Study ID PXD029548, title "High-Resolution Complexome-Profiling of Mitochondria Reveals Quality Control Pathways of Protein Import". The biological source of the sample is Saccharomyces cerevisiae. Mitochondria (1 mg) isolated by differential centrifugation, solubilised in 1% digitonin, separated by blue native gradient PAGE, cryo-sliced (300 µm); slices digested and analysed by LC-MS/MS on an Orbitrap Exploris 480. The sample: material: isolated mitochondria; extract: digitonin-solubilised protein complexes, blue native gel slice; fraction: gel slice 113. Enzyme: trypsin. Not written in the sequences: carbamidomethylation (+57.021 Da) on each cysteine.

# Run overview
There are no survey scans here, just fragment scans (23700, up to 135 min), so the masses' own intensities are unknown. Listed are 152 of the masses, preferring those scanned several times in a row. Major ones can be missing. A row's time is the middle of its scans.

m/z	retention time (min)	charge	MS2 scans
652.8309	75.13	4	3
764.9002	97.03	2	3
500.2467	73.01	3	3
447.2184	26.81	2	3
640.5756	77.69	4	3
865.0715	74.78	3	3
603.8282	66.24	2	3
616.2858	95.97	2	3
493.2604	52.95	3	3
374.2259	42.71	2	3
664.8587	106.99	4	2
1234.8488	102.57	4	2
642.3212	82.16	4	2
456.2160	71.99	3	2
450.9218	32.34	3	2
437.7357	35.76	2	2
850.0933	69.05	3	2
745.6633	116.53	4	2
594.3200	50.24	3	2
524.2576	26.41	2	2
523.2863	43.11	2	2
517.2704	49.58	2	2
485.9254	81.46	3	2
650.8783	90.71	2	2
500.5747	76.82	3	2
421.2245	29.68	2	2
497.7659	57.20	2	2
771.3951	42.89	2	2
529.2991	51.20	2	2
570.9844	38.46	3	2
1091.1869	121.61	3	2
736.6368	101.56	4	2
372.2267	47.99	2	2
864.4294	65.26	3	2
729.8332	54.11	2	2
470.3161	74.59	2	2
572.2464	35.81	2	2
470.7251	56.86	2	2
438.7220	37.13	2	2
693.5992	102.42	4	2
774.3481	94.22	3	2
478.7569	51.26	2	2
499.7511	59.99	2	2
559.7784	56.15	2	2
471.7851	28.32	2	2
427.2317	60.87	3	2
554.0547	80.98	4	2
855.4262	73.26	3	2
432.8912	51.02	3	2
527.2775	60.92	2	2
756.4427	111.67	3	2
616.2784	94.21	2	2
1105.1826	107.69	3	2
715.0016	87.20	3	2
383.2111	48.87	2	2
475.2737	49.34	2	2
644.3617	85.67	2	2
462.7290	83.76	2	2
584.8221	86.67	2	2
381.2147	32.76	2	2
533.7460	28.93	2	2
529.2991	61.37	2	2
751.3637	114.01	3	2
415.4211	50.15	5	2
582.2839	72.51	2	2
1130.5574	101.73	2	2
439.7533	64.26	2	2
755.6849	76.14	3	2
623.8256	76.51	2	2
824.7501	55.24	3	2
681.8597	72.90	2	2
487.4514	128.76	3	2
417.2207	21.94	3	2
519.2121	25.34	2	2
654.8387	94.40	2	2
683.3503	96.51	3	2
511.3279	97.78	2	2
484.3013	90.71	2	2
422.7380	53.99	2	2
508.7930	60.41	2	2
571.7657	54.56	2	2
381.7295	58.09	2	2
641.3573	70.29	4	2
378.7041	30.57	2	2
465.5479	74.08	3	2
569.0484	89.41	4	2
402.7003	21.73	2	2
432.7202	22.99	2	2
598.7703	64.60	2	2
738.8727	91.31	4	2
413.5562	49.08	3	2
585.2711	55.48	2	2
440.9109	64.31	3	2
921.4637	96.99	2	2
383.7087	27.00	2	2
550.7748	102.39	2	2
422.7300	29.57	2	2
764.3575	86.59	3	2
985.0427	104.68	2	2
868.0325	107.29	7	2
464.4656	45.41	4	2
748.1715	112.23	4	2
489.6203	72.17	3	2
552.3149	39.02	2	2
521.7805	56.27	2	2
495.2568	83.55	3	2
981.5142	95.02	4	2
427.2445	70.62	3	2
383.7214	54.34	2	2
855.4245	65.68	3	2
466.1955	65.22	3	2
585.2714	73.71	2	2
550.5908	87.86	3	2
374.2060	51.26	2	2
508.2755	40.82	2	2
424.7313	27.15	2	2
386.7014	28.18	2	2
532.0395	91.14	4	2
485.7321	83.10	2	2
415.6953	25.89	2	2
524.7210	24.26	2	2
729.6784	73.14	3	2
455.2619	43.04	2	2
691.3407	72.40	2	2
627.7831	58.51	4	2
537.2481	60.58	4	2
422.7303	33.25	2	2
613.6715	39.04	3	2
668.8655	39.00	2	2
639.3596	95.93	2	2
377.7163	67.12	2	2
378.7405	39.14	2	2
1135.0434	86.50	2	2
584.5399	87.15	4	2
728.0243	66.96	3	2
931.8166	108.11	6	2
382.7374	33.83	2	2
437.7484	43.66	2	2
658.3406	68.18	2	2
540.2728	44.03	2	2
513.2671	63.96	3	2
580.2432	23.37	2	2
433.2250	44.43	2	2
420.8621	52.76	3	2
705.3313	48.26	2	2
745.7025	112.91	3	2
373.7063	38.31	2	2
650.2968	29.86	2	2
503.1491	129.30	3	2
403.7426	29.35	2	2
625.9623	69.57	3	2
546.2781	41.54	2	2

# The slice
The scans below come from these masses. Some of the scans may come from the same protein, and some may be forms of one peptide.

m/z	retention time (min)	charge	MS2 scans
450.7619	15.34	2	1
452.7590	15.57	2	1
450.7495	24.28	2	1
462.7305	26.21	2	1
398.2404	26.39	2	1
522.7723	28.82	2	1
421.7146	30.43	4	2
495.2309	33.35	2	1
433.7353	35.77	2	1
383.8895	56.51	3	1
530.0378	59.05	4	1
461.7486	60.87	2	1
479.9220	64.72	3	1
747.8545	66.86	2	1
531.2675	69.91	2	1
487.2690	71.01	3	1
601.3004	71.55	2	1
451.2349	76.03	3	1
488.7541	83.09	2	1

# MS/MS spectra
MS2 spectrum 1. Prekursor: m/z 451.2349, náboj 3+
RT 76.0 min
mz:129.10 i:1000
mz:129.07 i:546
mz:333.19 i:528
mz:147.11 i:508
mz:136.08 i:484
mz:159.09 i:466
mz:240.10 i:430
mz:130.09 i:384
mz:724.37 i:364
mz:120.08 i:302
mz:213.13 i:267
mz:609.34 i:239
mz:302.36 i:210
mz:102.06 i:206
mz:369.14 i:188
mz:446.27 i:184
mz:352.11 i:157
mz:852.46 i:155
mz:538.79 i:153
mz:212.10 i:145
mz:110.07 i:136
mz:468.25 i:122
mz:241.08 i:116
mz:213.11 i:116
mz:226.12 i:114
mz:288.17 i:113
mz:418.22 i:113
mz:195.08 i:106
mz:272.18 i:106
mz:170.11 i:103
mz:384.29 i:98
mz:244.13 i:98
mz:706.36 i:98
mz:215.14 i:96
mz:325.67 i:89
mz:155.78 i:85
Assignment: EQEIKDYLWK
Confidence in the match: very high
Competing matches: none in contention
From: Citrate synthase 3, mitochondrial (CIT3, P43635)
Interpreted peaks:
* 102.06 = a1+
* 129.10 = y1-H2O+
* 130.09 = y1-NH3+
* 136.08 = immonium Y
* 147.11 = y1+
* 159.09 = immonium W
* 240.10 = b2-H2O+
* 241.08 = b2-NH3+
* 244.13 = internal KD
* 333.19 = y2+
* 369.14 = b3-H2O+
* 418.22 = y6-NH3++
* 446.27 = y3+
* 538.79 = y8-H2O++
* 609.34 = y4+
* 706.36 = y5-H2O+
* 724.37 = y5+
* 852.46 = y6+

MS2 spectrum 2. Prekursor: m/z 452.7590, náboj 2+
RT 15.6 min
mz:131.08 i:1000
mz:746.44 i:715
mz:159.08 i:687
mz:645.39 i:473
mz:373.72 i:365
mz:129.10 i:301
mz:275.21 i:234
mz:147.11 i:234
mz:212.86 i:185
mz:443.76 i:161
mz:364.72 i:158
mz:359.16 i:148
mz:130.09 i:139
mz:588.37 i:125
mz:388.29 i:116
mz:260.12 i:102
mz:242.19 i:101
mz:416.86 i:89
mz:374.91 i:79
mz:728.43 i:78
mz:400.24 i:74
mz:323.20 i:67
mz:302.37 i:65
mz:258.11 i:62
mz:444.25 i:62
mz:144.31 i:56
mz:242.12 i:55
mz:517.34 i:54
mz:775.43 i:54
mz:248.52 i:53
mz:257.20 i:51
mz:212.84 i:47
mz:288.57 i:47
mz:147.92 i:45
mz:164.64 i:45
Assignment: SATGAEIKK
Confidence in the match: very high
Competing matches: none in contention
From: DnaJ homolog 1, mitochondrial (MDJ1, P35191)
Interpreted peaks:
* 129.10 = y1-H2O+
* 130.09 = y1-NH3+
* 131.08 = a2+
* 147.11 = y1+
* 159.08 = b2+
* 242.12 = b3-H2O+
* 242.19 = internal IK
* 257.20 = y2-H2O+
* 258.11 = internal GAE
* 260.12 = b3+
* 275.21 = y2+
* 323.20 = y6++
* 359.16 = internal TGAE
* 364.72 = y7-H2O++
* 373.72 = y7++
* 388.29 = y3+
* 400.24 = y8-H2O++
* 443.76 = precursor-H2O++
* 444.25 = precursor-NH3++
* 517.34 = y4+
* 588.37 = y5+
* 645.39 = y6+
* 728.43 = y7-H2O+
* 746.44 = y7+

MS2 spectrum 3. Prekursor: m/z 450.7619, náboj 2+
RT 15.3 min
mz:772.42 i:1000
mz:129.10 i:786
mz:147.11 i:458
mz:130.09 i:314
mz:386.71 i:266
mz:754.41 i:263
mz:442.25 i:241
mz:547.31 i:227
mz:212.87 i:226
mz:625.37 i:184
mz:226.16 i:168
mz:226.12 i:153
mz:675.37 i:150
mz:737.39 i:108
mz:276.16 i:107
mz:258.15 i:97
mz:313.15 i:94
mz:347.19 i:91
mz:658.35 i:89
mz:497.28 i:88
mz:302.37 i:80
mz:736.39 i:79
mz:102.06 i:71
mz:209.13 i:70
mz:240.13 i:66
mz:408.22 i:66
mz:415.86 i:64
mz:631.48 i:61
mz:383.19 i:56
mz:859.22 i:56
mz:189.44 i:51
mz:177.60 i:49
Assignment: KPQSLAEK
Confidence in the match: very high
Competing matches: none in contention
From: DnaJ homolog 1, mitochondrial (MDJ1, P35191)
Interpreted peaks:
* 102.06 = immonium E
* 129.10 = y1-H2O+
* 130.09 = y1-NH3+
* 147.11 = y1+
* 209.13 = b2-NH3+
* 226.12 = internal PQ
* 226.16 = b2+
* 258.15 = y2-H2O+
* 276.16 = y2+
* 313.15 = internal PQS
* 347.19 = y3+
* 386.71 = y7++
* 442.25 = precursor-NH3++
* 497.28 = internal PQSLA
* 547.31 = y5+
* 625.37 = b6+
* 658.35 = y6-NH3+
* 675.37 = y6+
* 737.39 = b7-NH3+
* 754.41 = b7+
* 772.42 = y7+

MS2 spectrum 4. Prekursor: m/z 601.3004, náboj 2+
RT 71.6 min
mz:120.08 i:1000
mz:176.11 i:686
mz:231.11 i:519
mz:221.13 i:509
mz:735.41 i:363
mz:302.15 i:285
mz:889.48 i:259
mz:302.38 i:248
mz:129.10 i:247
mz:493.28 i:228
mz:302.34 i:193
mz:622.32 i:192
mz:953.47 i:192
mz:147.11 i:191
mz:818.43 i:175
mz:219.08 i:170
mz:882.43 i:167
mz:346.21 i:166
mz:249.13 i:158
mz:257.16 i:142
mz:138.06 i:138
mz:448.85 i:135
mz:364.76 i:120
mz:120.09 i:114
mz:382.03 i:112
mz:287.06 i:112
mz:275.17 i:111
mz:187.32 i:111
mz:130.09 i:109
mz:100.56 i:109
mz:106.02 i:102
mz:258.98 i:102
Assignment: FTAM(ox)LEFAQK
Confidence in the match: very high
Competing matches: none in contention
From: Citrate synthase 3, mitochondrial (CIT3, P43635)
Interpreted peaks:
* 120.08 = immonium F
* 129.10 = y1-H2O+
* 130.09 = y1-NH3+
* 147.11 = y1+
* 219.08 = internal AM(ox)
* 221.13 = a2+
* 231.11 = b2-H2O+
* 249.13 = b2+
* 257.16 = y2-H2O+
* 275.17 = y2+
* 302.15 = b3-H2O+
* 346.21 = y3+
* 493.28 = y4+
* 622.32 = y5+
* 735.41 = y6+
* 882.43 = y7+
* 889.48 = y8-CH4SO+
* 953.47 = y8+

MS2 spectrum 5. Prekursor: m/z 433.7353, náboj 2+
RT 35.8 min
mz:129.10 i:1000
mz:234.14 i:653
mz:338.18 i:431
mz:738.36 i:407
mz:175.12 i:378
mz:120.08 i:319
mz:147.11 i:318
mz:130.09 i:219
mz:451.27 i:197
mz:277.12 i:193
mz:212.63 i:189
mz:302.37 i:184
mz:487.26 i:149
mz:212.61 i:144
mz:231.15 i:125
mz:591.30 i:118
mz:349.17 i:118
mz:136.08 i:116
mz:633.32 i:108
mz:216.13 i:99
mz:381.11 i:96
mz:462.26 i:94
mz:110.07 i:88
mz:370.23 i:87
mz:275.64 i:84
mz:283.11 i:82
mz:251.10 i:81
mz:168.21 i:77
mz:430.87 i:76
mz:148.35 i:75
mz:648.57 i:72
Assignment: KFEIDSK
Confidence in the match: very high
Competing matches: none in contention
From: ER export of PMA1 protein 1 (EXP1, Q07541)
Interpreted peaks:
* 120.08 = immonium F
* 129.10 = y1-H2O+
* 130.09 = y1-NH3+
* 147.11 = y1+
* 216.13 = y2-H2O+
* 234.14 = y2+
* 349.17 = y3+
* 462.26 = y4+
* 591.30 = y5+
* 633.32 = b5+
* 738.36 = y6+

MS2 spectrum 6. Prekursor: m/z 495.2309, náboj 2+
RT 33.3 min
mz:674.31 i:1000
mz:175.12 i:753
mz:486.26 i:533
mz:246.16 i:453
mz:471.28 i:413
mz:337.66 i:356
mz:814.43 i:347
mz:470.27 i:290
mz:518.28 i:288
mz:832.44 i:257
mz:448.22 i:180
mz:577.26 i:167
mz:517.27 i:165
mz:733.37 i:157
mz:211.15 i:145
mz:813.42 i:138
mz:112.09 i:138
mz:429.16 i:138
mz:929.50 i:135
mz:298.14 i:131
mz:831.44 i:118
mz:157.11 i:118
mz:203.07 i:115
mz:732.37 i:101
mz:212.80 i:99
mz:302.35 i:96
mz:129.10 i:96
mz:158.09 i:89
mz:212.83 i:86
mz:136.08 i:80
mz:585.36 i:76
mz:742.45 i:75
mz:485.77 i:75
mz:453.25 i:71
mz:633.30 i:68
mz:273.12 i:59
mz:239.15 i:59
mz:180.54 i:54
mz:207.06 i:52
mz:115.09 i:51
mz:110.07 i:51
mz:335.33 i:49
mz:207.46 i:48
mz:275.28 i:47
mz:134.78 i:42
Assignment: DSLPESDAR
Confidence in the match: very high
Competing matches: none in contention
From: Hexaprenyl pyrophosphate synthase, mitochondrial (COQ1, P18900)
Interpreted peaks:
* 112.09 = immonium R-NH3
* 157.11 = y1-H2O+
* 158.09 = y1-NH3+
* 175.12 = y1+
* 203.07 = b2+
* 246.16 = y2+
* 298.14 = b3-H2O+
* 337.66 = y6++
* 429.16 = internal PESD
* 448.22 = y4+
* 577.26 = y5+
* 674.31 = y6+

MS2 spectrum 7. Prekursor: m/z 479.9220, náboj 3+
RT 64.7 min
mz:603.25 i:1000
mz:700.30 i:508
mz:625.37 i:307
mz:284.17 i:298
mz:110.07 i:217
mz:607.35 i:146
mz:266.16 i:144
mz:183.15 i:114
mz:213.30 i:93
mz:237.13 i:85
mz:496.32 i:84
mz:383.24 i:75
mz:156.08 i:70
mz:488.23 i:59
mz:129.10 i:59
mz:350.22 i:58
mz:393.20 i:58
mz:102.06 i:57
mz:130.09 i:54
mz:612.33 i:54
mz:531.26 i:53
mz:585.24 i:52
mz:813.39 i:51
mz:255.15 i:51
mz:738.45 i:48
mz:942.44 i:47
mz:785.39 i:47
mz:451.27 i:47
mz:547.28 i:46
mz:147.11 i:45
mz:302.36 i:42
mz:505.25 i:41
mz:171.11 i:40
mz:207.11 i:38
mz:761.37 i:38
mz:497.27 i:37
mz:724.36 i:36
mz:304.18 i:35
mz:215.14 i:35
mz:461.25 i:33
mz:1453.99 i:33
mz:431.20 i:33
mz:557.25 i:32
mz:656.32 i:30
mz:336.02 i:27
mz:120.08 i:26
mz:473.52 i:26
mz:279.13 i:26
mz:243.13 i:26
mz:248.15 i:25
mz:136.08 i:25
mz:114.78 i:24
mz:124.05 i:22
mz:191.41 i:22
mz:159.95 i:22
Assignment: (pyro)-QYRGDPIEIVHK
Confidence in the match: very high
Competing matches: none in contention
From: DnaJ homolog 1, mitochondrial (MDJ1, P35191)
Interpreted peaks:
* 102.06 = immonium E
* 110.07 = immonium H
* 129.10 = y1-H2O+
* 130.09 = y1-NH3+
* 136.08 = immonium Y
* 147.11 = y1+
* 215.14 = internal IE-CO
* 237.13 = internal VH
* 243.13 = internal IE
* 266.16 = y2-H2O+
* 284.17 = y2+
* 304.18 = y5-H2O++
* 350.22 = internal IVH
* 383.24 = y3+
* 431.20 = b3+
* 488.23 = b4+
* 496.32 = y4+
* 585.24 = b5-H2O+
* 603.25 = b5+
* 607.35 = y5-H2O+
* 625.37 = y5+
* 700.30 = b6+
* 738.45 = y6+
* 813.39 = b7+
* 942.44 = b8+

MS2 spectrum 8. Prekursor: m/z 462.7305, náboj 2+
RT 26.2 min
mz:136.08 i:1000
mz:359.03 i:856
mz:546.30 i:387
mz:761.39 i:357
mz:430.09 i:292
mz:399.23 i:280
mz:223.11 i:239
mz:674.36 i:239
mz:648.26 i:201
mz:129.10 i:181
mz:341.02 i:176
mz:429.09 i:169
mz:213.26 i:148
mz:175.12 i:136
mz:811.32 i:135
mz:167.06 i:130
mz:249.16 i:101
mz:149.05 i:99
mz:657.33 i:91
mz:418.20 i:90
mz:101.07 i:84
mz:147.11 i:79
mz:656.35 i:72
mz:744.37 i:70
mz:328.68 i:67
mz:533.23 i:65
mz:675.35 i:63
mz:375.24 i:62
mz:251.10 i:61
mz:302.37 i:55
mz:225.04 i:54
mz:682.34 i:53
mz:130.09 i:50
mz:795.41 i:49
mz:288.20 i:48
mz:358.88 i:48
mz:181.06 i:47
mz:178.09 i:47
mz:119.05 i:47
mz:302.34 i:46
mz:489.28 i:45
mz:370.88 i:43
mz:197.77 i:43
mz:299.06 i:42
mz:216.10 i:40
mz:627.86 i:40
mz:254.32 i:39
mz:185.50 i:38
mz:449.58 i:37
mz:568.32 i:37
Assignment: YSQGNSLR
Confidence in the match: very high
Competing matches: none in contention
From: Mitochondrial ATPase complex subunit ATP10 (ATP10, P18496)
Interpreted peaks:
* 101.07 = immonium Q
* 136.08 = immonium Y
* 175.12 = y1+
* 216.10 = internal SQ
* 223.11 = a2+
* 251.10 = b2+
* 288.20 = y2+
* 328.68 = y6-H2O++
* 375.24 = y3+
* 489.28 = y4+
* 546.30 = y5+
* 656.35 = y6-H2O+
* 657.33 = y6-NH3+
* 674.36 = y6+
* 744.37 = y7-NH3+
* 761.39 = y7+

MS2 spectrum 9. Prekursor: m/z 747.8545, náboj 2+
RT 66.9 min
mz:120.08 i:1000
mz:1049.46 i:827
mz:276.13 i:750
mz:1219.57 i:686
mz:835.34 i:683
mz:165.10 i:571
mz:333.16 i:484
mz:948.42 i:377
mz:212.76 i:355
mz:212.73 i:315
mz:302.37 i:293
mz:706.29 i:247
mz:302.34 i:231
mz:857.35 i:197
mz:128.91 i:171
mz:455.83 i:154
Assignment: FQGLTIEECQNR
Confidence in the match: very high
Competing matches: none in contention
From: Citrate synthase 3, mitochondrial (CIT3, P43635)
Interpreted peaks:
* 120.08 = immonium F
* 276.13 = b2+
* 333.16 = b3+
* 706.29 = y5+
* 835.34 = y6+
* 948.42 = y7+
* 1049.46 = y8+
* 1219.57 = y10+

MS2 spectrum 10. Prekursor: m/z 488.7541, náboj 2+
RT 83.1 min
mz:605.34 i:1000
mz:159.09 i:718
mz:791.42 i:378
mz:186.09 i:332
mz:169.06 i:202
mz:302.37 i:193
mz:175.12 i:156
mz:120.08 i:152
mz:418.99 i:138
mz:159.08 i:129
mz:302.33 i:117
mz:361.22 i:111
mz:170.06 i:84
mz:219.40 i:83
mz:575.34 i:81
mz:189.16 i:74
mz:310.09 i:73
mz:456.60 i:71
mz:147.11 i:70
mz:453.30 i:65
Assignment: GQWPFSVR
Confidence in the match: very high
Competing matches: none in contention
From: Mitochondrial ATPase complex subunit ATP10 (ATP10, P18496)
Interpreted peaks:
* 120.08 = immonium F
* 159.09 = immonium W
* 169.06 = b2-NH3+
* 175.12 = y1+
* 186.09 = b2+
* 361.22 = y3+
* 605.34 = y5+
* 791.42 = y6+

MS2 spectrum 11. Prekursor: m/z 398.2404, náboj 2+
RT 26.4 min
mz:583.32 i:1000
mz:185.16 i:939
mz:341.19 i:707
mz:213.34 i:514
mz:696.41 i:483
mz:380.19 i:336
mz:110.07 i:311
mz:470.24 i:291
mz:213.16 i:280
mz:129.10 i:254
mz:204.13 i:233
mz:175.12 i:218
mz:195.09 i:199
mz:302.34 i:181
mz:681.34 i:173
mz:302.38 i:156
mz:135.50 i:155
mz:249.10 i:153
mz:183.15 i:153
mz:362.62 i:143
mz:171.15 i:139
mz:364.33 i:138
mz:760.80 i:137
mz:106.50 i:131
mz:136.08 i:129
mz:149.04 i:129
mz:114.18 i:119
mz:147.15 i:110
Assignment: VLLEHGK
Confidence in the match: very high
Competing matches: none in contention
From: Citrate synthase 3, mitochondrial (CIT3, P43635)
Interpreted peaks:
* 110.07 = immonium H
* 129.10 = y1-H2O+
* 185.16 = a2+
* 195.09 = internal HG
* 204.13 = y2+
* 213.16 = b2+
* 341.19 = y3+
* 380.19 = internal LEH
* 470.24 = y4+
* 583.32 = y5+
* 696.41 = y6+

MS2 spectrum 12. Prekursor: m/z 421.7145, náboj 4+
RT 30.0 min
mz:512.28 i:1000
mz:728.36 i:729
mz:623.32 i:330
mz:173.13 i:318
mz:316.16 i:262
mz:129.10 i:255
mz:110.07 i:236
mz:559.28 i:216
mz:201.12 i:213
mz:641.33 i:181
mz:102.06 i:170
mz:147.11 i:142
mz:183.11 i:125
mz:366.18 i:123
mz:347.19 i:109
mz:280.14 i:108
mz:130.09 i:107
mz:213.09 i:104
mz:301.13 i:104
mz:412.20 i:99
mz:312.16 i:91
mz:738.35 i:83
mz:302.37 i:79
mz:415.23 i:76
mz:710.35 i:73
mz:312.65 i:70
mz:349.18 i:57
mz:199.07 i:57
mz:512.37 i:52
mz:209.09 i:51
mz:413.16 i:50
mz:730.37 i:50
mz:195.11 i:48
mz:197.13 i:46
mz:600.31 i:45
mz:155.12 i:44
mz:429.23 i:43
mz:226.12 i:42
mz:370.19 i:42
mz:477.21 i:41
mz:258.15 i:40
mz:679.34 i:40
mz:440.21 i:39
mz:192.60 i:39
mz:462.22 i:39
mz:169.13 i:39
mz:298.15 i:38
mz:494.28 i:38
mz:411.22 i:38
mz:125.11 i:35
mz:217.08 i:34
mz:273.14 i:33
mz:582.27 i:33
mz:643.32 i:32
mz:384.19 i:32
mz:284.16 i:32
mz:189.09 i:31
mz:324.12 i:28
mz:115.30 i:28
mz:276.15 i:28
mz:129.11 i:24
Assignment: KYHPDINKEPDAEK
Confidence in the match: high
Competing matches: none in contention
From: DnaJ homolog 1, mitochondrial (MDJ1, P35191)
Interpreted peaks:
* 102.06 = immonium E
* 110.07 = immonium H
* 129.10 = y1-H2O+
* 130.09 = y1-NH3+
* 147.11 = y1+
* 258.15 = y2-H2O+
* 276.15 = y2+
* 280.14 = y5++
* 312.65 = b5-NH3++
* 347.19 = y3+
* 411.22 = b3-H2O+
* 412.20 = b3-NH3+
* 429.23 = b3+
* 462.22 = y4+
* 559.28 = y5+

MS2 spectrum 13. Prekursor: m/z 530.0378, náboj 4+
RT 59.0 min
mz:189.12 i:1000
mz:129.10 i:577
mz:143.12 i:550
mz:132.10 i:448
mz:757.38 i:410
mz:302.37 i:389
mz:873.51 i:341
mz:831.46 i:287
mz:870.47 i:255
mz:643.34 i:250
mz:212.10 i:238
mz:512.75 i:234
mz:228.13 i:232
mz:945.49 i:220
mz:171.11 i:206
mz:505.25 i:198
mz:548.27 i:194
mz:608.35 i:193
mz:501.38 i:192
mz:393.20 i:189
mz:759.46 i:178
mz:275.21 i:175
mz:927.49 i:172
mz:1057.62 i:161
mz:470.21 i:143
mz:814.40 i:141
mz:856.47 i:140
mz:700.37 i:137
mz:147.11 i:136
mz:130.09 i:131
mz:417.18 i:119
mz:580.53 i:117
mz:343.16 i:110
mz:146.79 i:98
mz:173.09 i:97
Assignment: KTM(ox)QPGTAAGTAINEEILKK
Confidence in the match: high
Competing matches: none in contention
From: DnaJ homolog 1, mitochondrial (MDJ1, P35191)
Interpreted peaks:
* 129.10 = y1-H2O+
* 130.09 = y1-NH3+
* 147.11 = y1+
* 275.21 = y2+
* 501.38 = y4+
* 505.25 = b4+
* 608.35 = y11++
* 759.46 = y6+
* 873.51 = y7+
* 1057.62 = y9+

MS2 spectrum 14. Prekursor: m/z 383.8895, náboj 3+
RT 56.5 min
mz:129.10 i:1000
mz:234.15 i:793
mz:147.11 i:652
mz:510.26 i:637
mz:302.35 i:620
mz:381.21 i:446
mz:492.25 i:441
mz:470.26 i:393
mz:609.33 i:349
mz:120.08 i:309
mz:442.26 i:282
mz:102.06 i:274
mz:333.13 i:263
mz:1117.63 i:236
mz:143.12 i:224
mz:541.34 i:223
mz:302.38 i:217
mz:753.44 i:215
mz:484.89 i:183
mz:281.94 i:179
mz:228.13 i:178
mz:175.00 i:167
Assignment: VKELAVEFSK
Confidence in the match: very high
Competing matches: none in contention
From: Mitochondrial ATPase complex subunit ATP10 (ATP10, P18496)
Interpreted peaks:
* 102.06 = immonium E
* 120.08 = immonium F
* 129.10 = y1-H2O+
* 147.11 = y1+
* 234.15 = y2+
* 381.21 = y3+
* 442.26 = internal KELA
* 492.25 = y4-H2O+
* 510.26 = y4+
* 541.34 = b5+
* 609.33 = y5+

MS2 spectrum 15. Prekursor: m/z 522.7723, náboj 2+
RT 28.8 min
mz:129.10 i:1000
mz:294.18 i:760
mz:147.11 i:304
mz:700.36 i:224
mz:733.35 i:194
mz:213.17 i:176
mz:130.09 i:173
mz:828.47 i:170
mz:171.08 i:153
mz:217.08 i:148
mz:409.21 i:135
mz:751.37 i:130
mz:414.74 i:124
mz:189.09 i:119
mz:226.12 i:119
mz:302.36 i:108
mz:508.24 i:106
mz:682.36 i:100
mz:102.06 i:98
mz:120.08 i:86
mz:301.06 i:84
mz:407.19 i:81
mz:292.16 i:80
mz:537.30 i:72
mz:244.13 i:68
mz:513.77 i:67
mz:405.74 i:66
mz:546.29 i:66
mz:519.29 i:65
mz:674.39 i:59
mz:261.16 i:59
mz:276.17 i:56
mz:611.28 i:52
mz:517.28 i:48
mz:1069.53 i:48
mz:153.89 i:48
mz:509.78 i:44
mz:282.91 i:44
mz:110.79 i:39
Assignment: TDDYKKFK
Confidence in the match: high
Competing matches: none in contention
From: Iron-regulated transcriptional activator AFT2 (AFT2, Q08957)
Interpreted peaks:
* 120.08 = immonium F
* 129.10 = y1-H2O+
* 130.09 = y1-NH3+
* 147.11 = y1+
* 189.09 = a2+
* 217.08 = b2+
* 276.17 = y2-H2O+
* 292.16 = internal YK
* 294.18 = y2+
* 405.74 = y6-H2O++
* 407.19 = internal DYK
* 414.74 = y6++
* 513.77 = precursor-H2O++
* 733.35 = b6-H2O+
* 751.37 = b6+
* 828.47 = y6+

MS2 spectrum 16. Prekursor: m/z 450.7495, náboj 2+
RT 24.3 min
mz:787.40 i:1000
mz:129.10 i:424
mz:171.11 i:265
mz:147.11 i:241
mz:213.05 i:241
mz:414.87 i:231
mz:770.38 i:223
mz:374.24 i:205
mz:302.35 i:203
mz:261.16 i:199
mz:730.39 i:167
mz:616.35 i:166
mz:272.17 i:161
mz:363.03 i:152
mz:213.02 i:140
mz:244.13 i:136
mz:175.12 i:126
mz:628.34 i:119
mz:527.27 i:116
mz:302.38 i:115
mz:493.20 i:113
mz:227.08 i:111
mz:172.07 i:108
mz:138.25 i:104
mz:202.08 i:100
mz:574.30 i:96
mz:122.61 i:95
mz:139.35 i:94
Assignment: IGNNQLNK
Confidence in the match: very high
Competing matches: none in contention
From: RNA-binding protein RMD9, mitochondrial (RMD9, P53140)
Interpreted peaks:
* 129.10 = y1-H2O+
* 147.11 = y1+
* 171.11 = b2+
* 172.07 = internal GN
* 244.13 = y2-NH3+
* 261.16 = y2+
* 374.24 = y3+
* 616.35 = y5+
* 730.39 = y6+
* 770.38 = y7-NH3+
* 787.40 = y7+

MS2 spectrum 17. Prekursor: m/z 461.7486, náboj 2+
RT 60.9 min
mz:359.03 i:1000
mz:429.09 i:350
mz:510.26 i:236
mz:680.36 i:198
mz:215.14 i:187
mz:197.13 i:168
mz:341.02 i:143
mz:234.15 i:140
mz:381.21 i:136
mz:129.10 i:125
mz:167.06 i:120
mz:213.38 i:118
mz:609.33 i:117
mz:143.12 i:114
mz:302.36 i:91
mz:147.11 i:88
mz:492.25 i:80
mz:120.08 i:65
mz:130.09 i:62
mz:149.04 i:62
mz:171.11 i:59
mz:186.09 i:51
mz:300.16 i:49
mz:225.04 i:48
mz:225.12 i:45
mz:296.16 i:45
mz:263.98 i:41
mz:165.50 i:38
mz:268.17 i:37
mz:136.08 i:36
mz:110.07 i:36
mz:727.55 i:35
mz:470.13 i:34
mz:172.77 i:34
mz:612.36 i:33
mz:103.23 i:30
Compared with scan 14, the neutral mass is about 227.16 Da lighter. Recurring here: scan 14's y1+, y2+, y3+, y4+ and y5+.
Assignment: ELAVEFSK
Confidence in the match: very high
Competing matches: none in contention
From: Mitochondrial ATPase complex subunit ATP10 (ATP10, P18496)
Interpreted peaks:
* 120.08 = immonium F
* 129.10 = y1-H2O+
* 130.09 = y1-NH3+
* 147.11 = y1+
* 215.14 = a2+
* 225.12 = b2-H2O+
* 234.15 = y2+
* 296.16 = b3-H2O+
* 300.16 = internal AVE
* 381.21 = y3+
* 492.25 = y4-H2O+
* 510.26 = y4+
* 609.33 = y5+
* 680.36 = y6+

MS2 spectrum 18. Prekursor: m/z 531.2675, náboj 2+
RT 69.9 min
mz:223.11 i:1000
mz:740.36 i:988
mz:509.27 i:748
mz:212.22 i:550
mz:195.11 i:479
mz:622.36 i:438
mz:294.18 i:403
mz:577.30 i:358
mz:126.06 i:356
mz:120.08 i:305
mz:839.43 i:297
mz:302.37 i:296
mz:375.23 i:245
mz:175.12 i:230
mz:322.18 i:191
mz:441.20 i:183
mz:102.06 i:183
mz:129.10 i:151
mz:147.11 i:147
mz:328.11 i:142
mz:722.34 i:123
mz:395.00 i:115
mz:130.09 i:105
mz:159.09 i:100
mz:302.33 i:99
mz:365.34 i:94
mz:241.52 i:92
Assignment: unassigned

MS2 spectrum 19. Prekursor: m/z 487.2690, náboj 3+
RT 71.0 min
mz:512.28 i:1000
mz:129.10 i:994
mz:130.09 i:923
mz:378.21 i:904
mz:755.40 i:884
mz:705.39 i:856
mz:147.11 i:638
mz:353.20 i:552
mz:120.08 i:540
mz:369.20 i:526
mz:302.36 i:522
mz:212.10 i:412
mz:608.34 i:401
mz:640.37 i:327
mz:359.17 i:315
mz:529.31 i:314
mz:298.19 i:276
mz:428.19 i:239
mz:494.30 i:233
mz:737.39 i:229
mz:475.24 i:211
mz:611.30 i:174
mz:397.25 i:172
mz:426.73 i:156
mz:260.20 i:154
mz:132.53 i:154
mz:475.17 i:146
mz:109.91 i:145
Assignment: (fo)-IRVDKDPNFSIK
Confidence in the match: high
Competing matches: none in contention
From: DnaJ homolog 1, mitochondrial (MDJ1, P35191)
Interpreted peaks:
* 120.08 = immonium F
* 129.10 = y1-H2O+
* 130.09 = y1-NH3+
* 147.11 = y1+
* 212.10 = internal PN
* 260.20 = y2+
* 298.19 = b2+
* 353.20 = y6++
* 359.17 = internal PNF
* 369.20 = b6-H2O++
* 378.21 = b6++
* 397.25 = b3+
* 426.73 = b7++
* 475.24 = b8-NH3++
* 494.30 = y4+
* 512.28 = b4+
* 608.34 = y5+
* 640.37 = b5+
* 705.39 = y6+
* 737.39 = b6-H2O+
* 755.40 = b6+

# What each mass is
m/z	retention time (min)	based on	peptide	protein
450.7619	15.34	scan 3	KPQSLAEK	MDJ1
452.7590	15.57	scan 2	SATGAEIKK	MDJ1
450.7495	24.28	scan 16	IGNNQLNK	RMD9
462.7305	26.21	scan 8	YSQGNSLR	ATP10
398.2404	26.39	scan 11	VLLEHGK	CIT3
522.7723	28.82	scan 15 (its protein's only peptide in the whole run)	TDDYKKFK	AFT2 (rests on one peptide)
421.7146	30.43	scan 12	KYHPDINKEPDAEK	MDJ1
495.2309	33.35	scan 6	DSLPESDAR	COQ1
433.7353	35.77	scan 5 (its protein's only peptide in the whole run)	KFEIDSK	EXP1 (rests on one peptide)
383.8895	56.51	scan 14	VKELAVEFSK	ATP10
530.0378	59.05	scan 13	KTM(ox)QPGTAAGTAINEEILKK	MDJ1
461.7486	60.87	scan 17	ELAVEFSK	ATP10
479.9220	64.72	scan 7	(pyro)-QYRGDPIEIVHK	MDJ1
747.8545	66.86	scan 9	FQGLTIEECQNR	CIT3
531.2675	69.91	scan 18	unlabelled	-
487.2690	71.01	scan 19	(fo)-IRVDKDPNFSIK	MDJ1
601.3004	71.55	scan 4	FTAM(ox)LEFAQK	CIT3
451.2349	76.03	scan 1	EQEIKDYLWK	CIT3
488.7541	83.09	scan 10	GQWPFSVR	ATP10

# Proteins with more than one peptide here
- Scans 1, 4, 9 and 11: 4 peptides of Citrate synthase 3, mitochondrial (CIT3, P43635). These scans cover residues 89-100, 339-348, 371-380 and 404-410 of its 486 residues.
- Scans 2, 3, 7, 12, 13 and 19: 6 peptides of DnaJ homolog 1, mitochondrial (MDJ1, P35191). These scans cover residues 71-79, 87-100, 196-207, 347-358, 431-438 and 455-474 of its 511 residues.
- Scans 8, 10, 14 and 17: 4 peptides of Mitochondrial ATPase complex subunit ATP10 (ATP10, P18496). These scans cover residues 56-63, 75-84 and 227-234 of its 279 residues.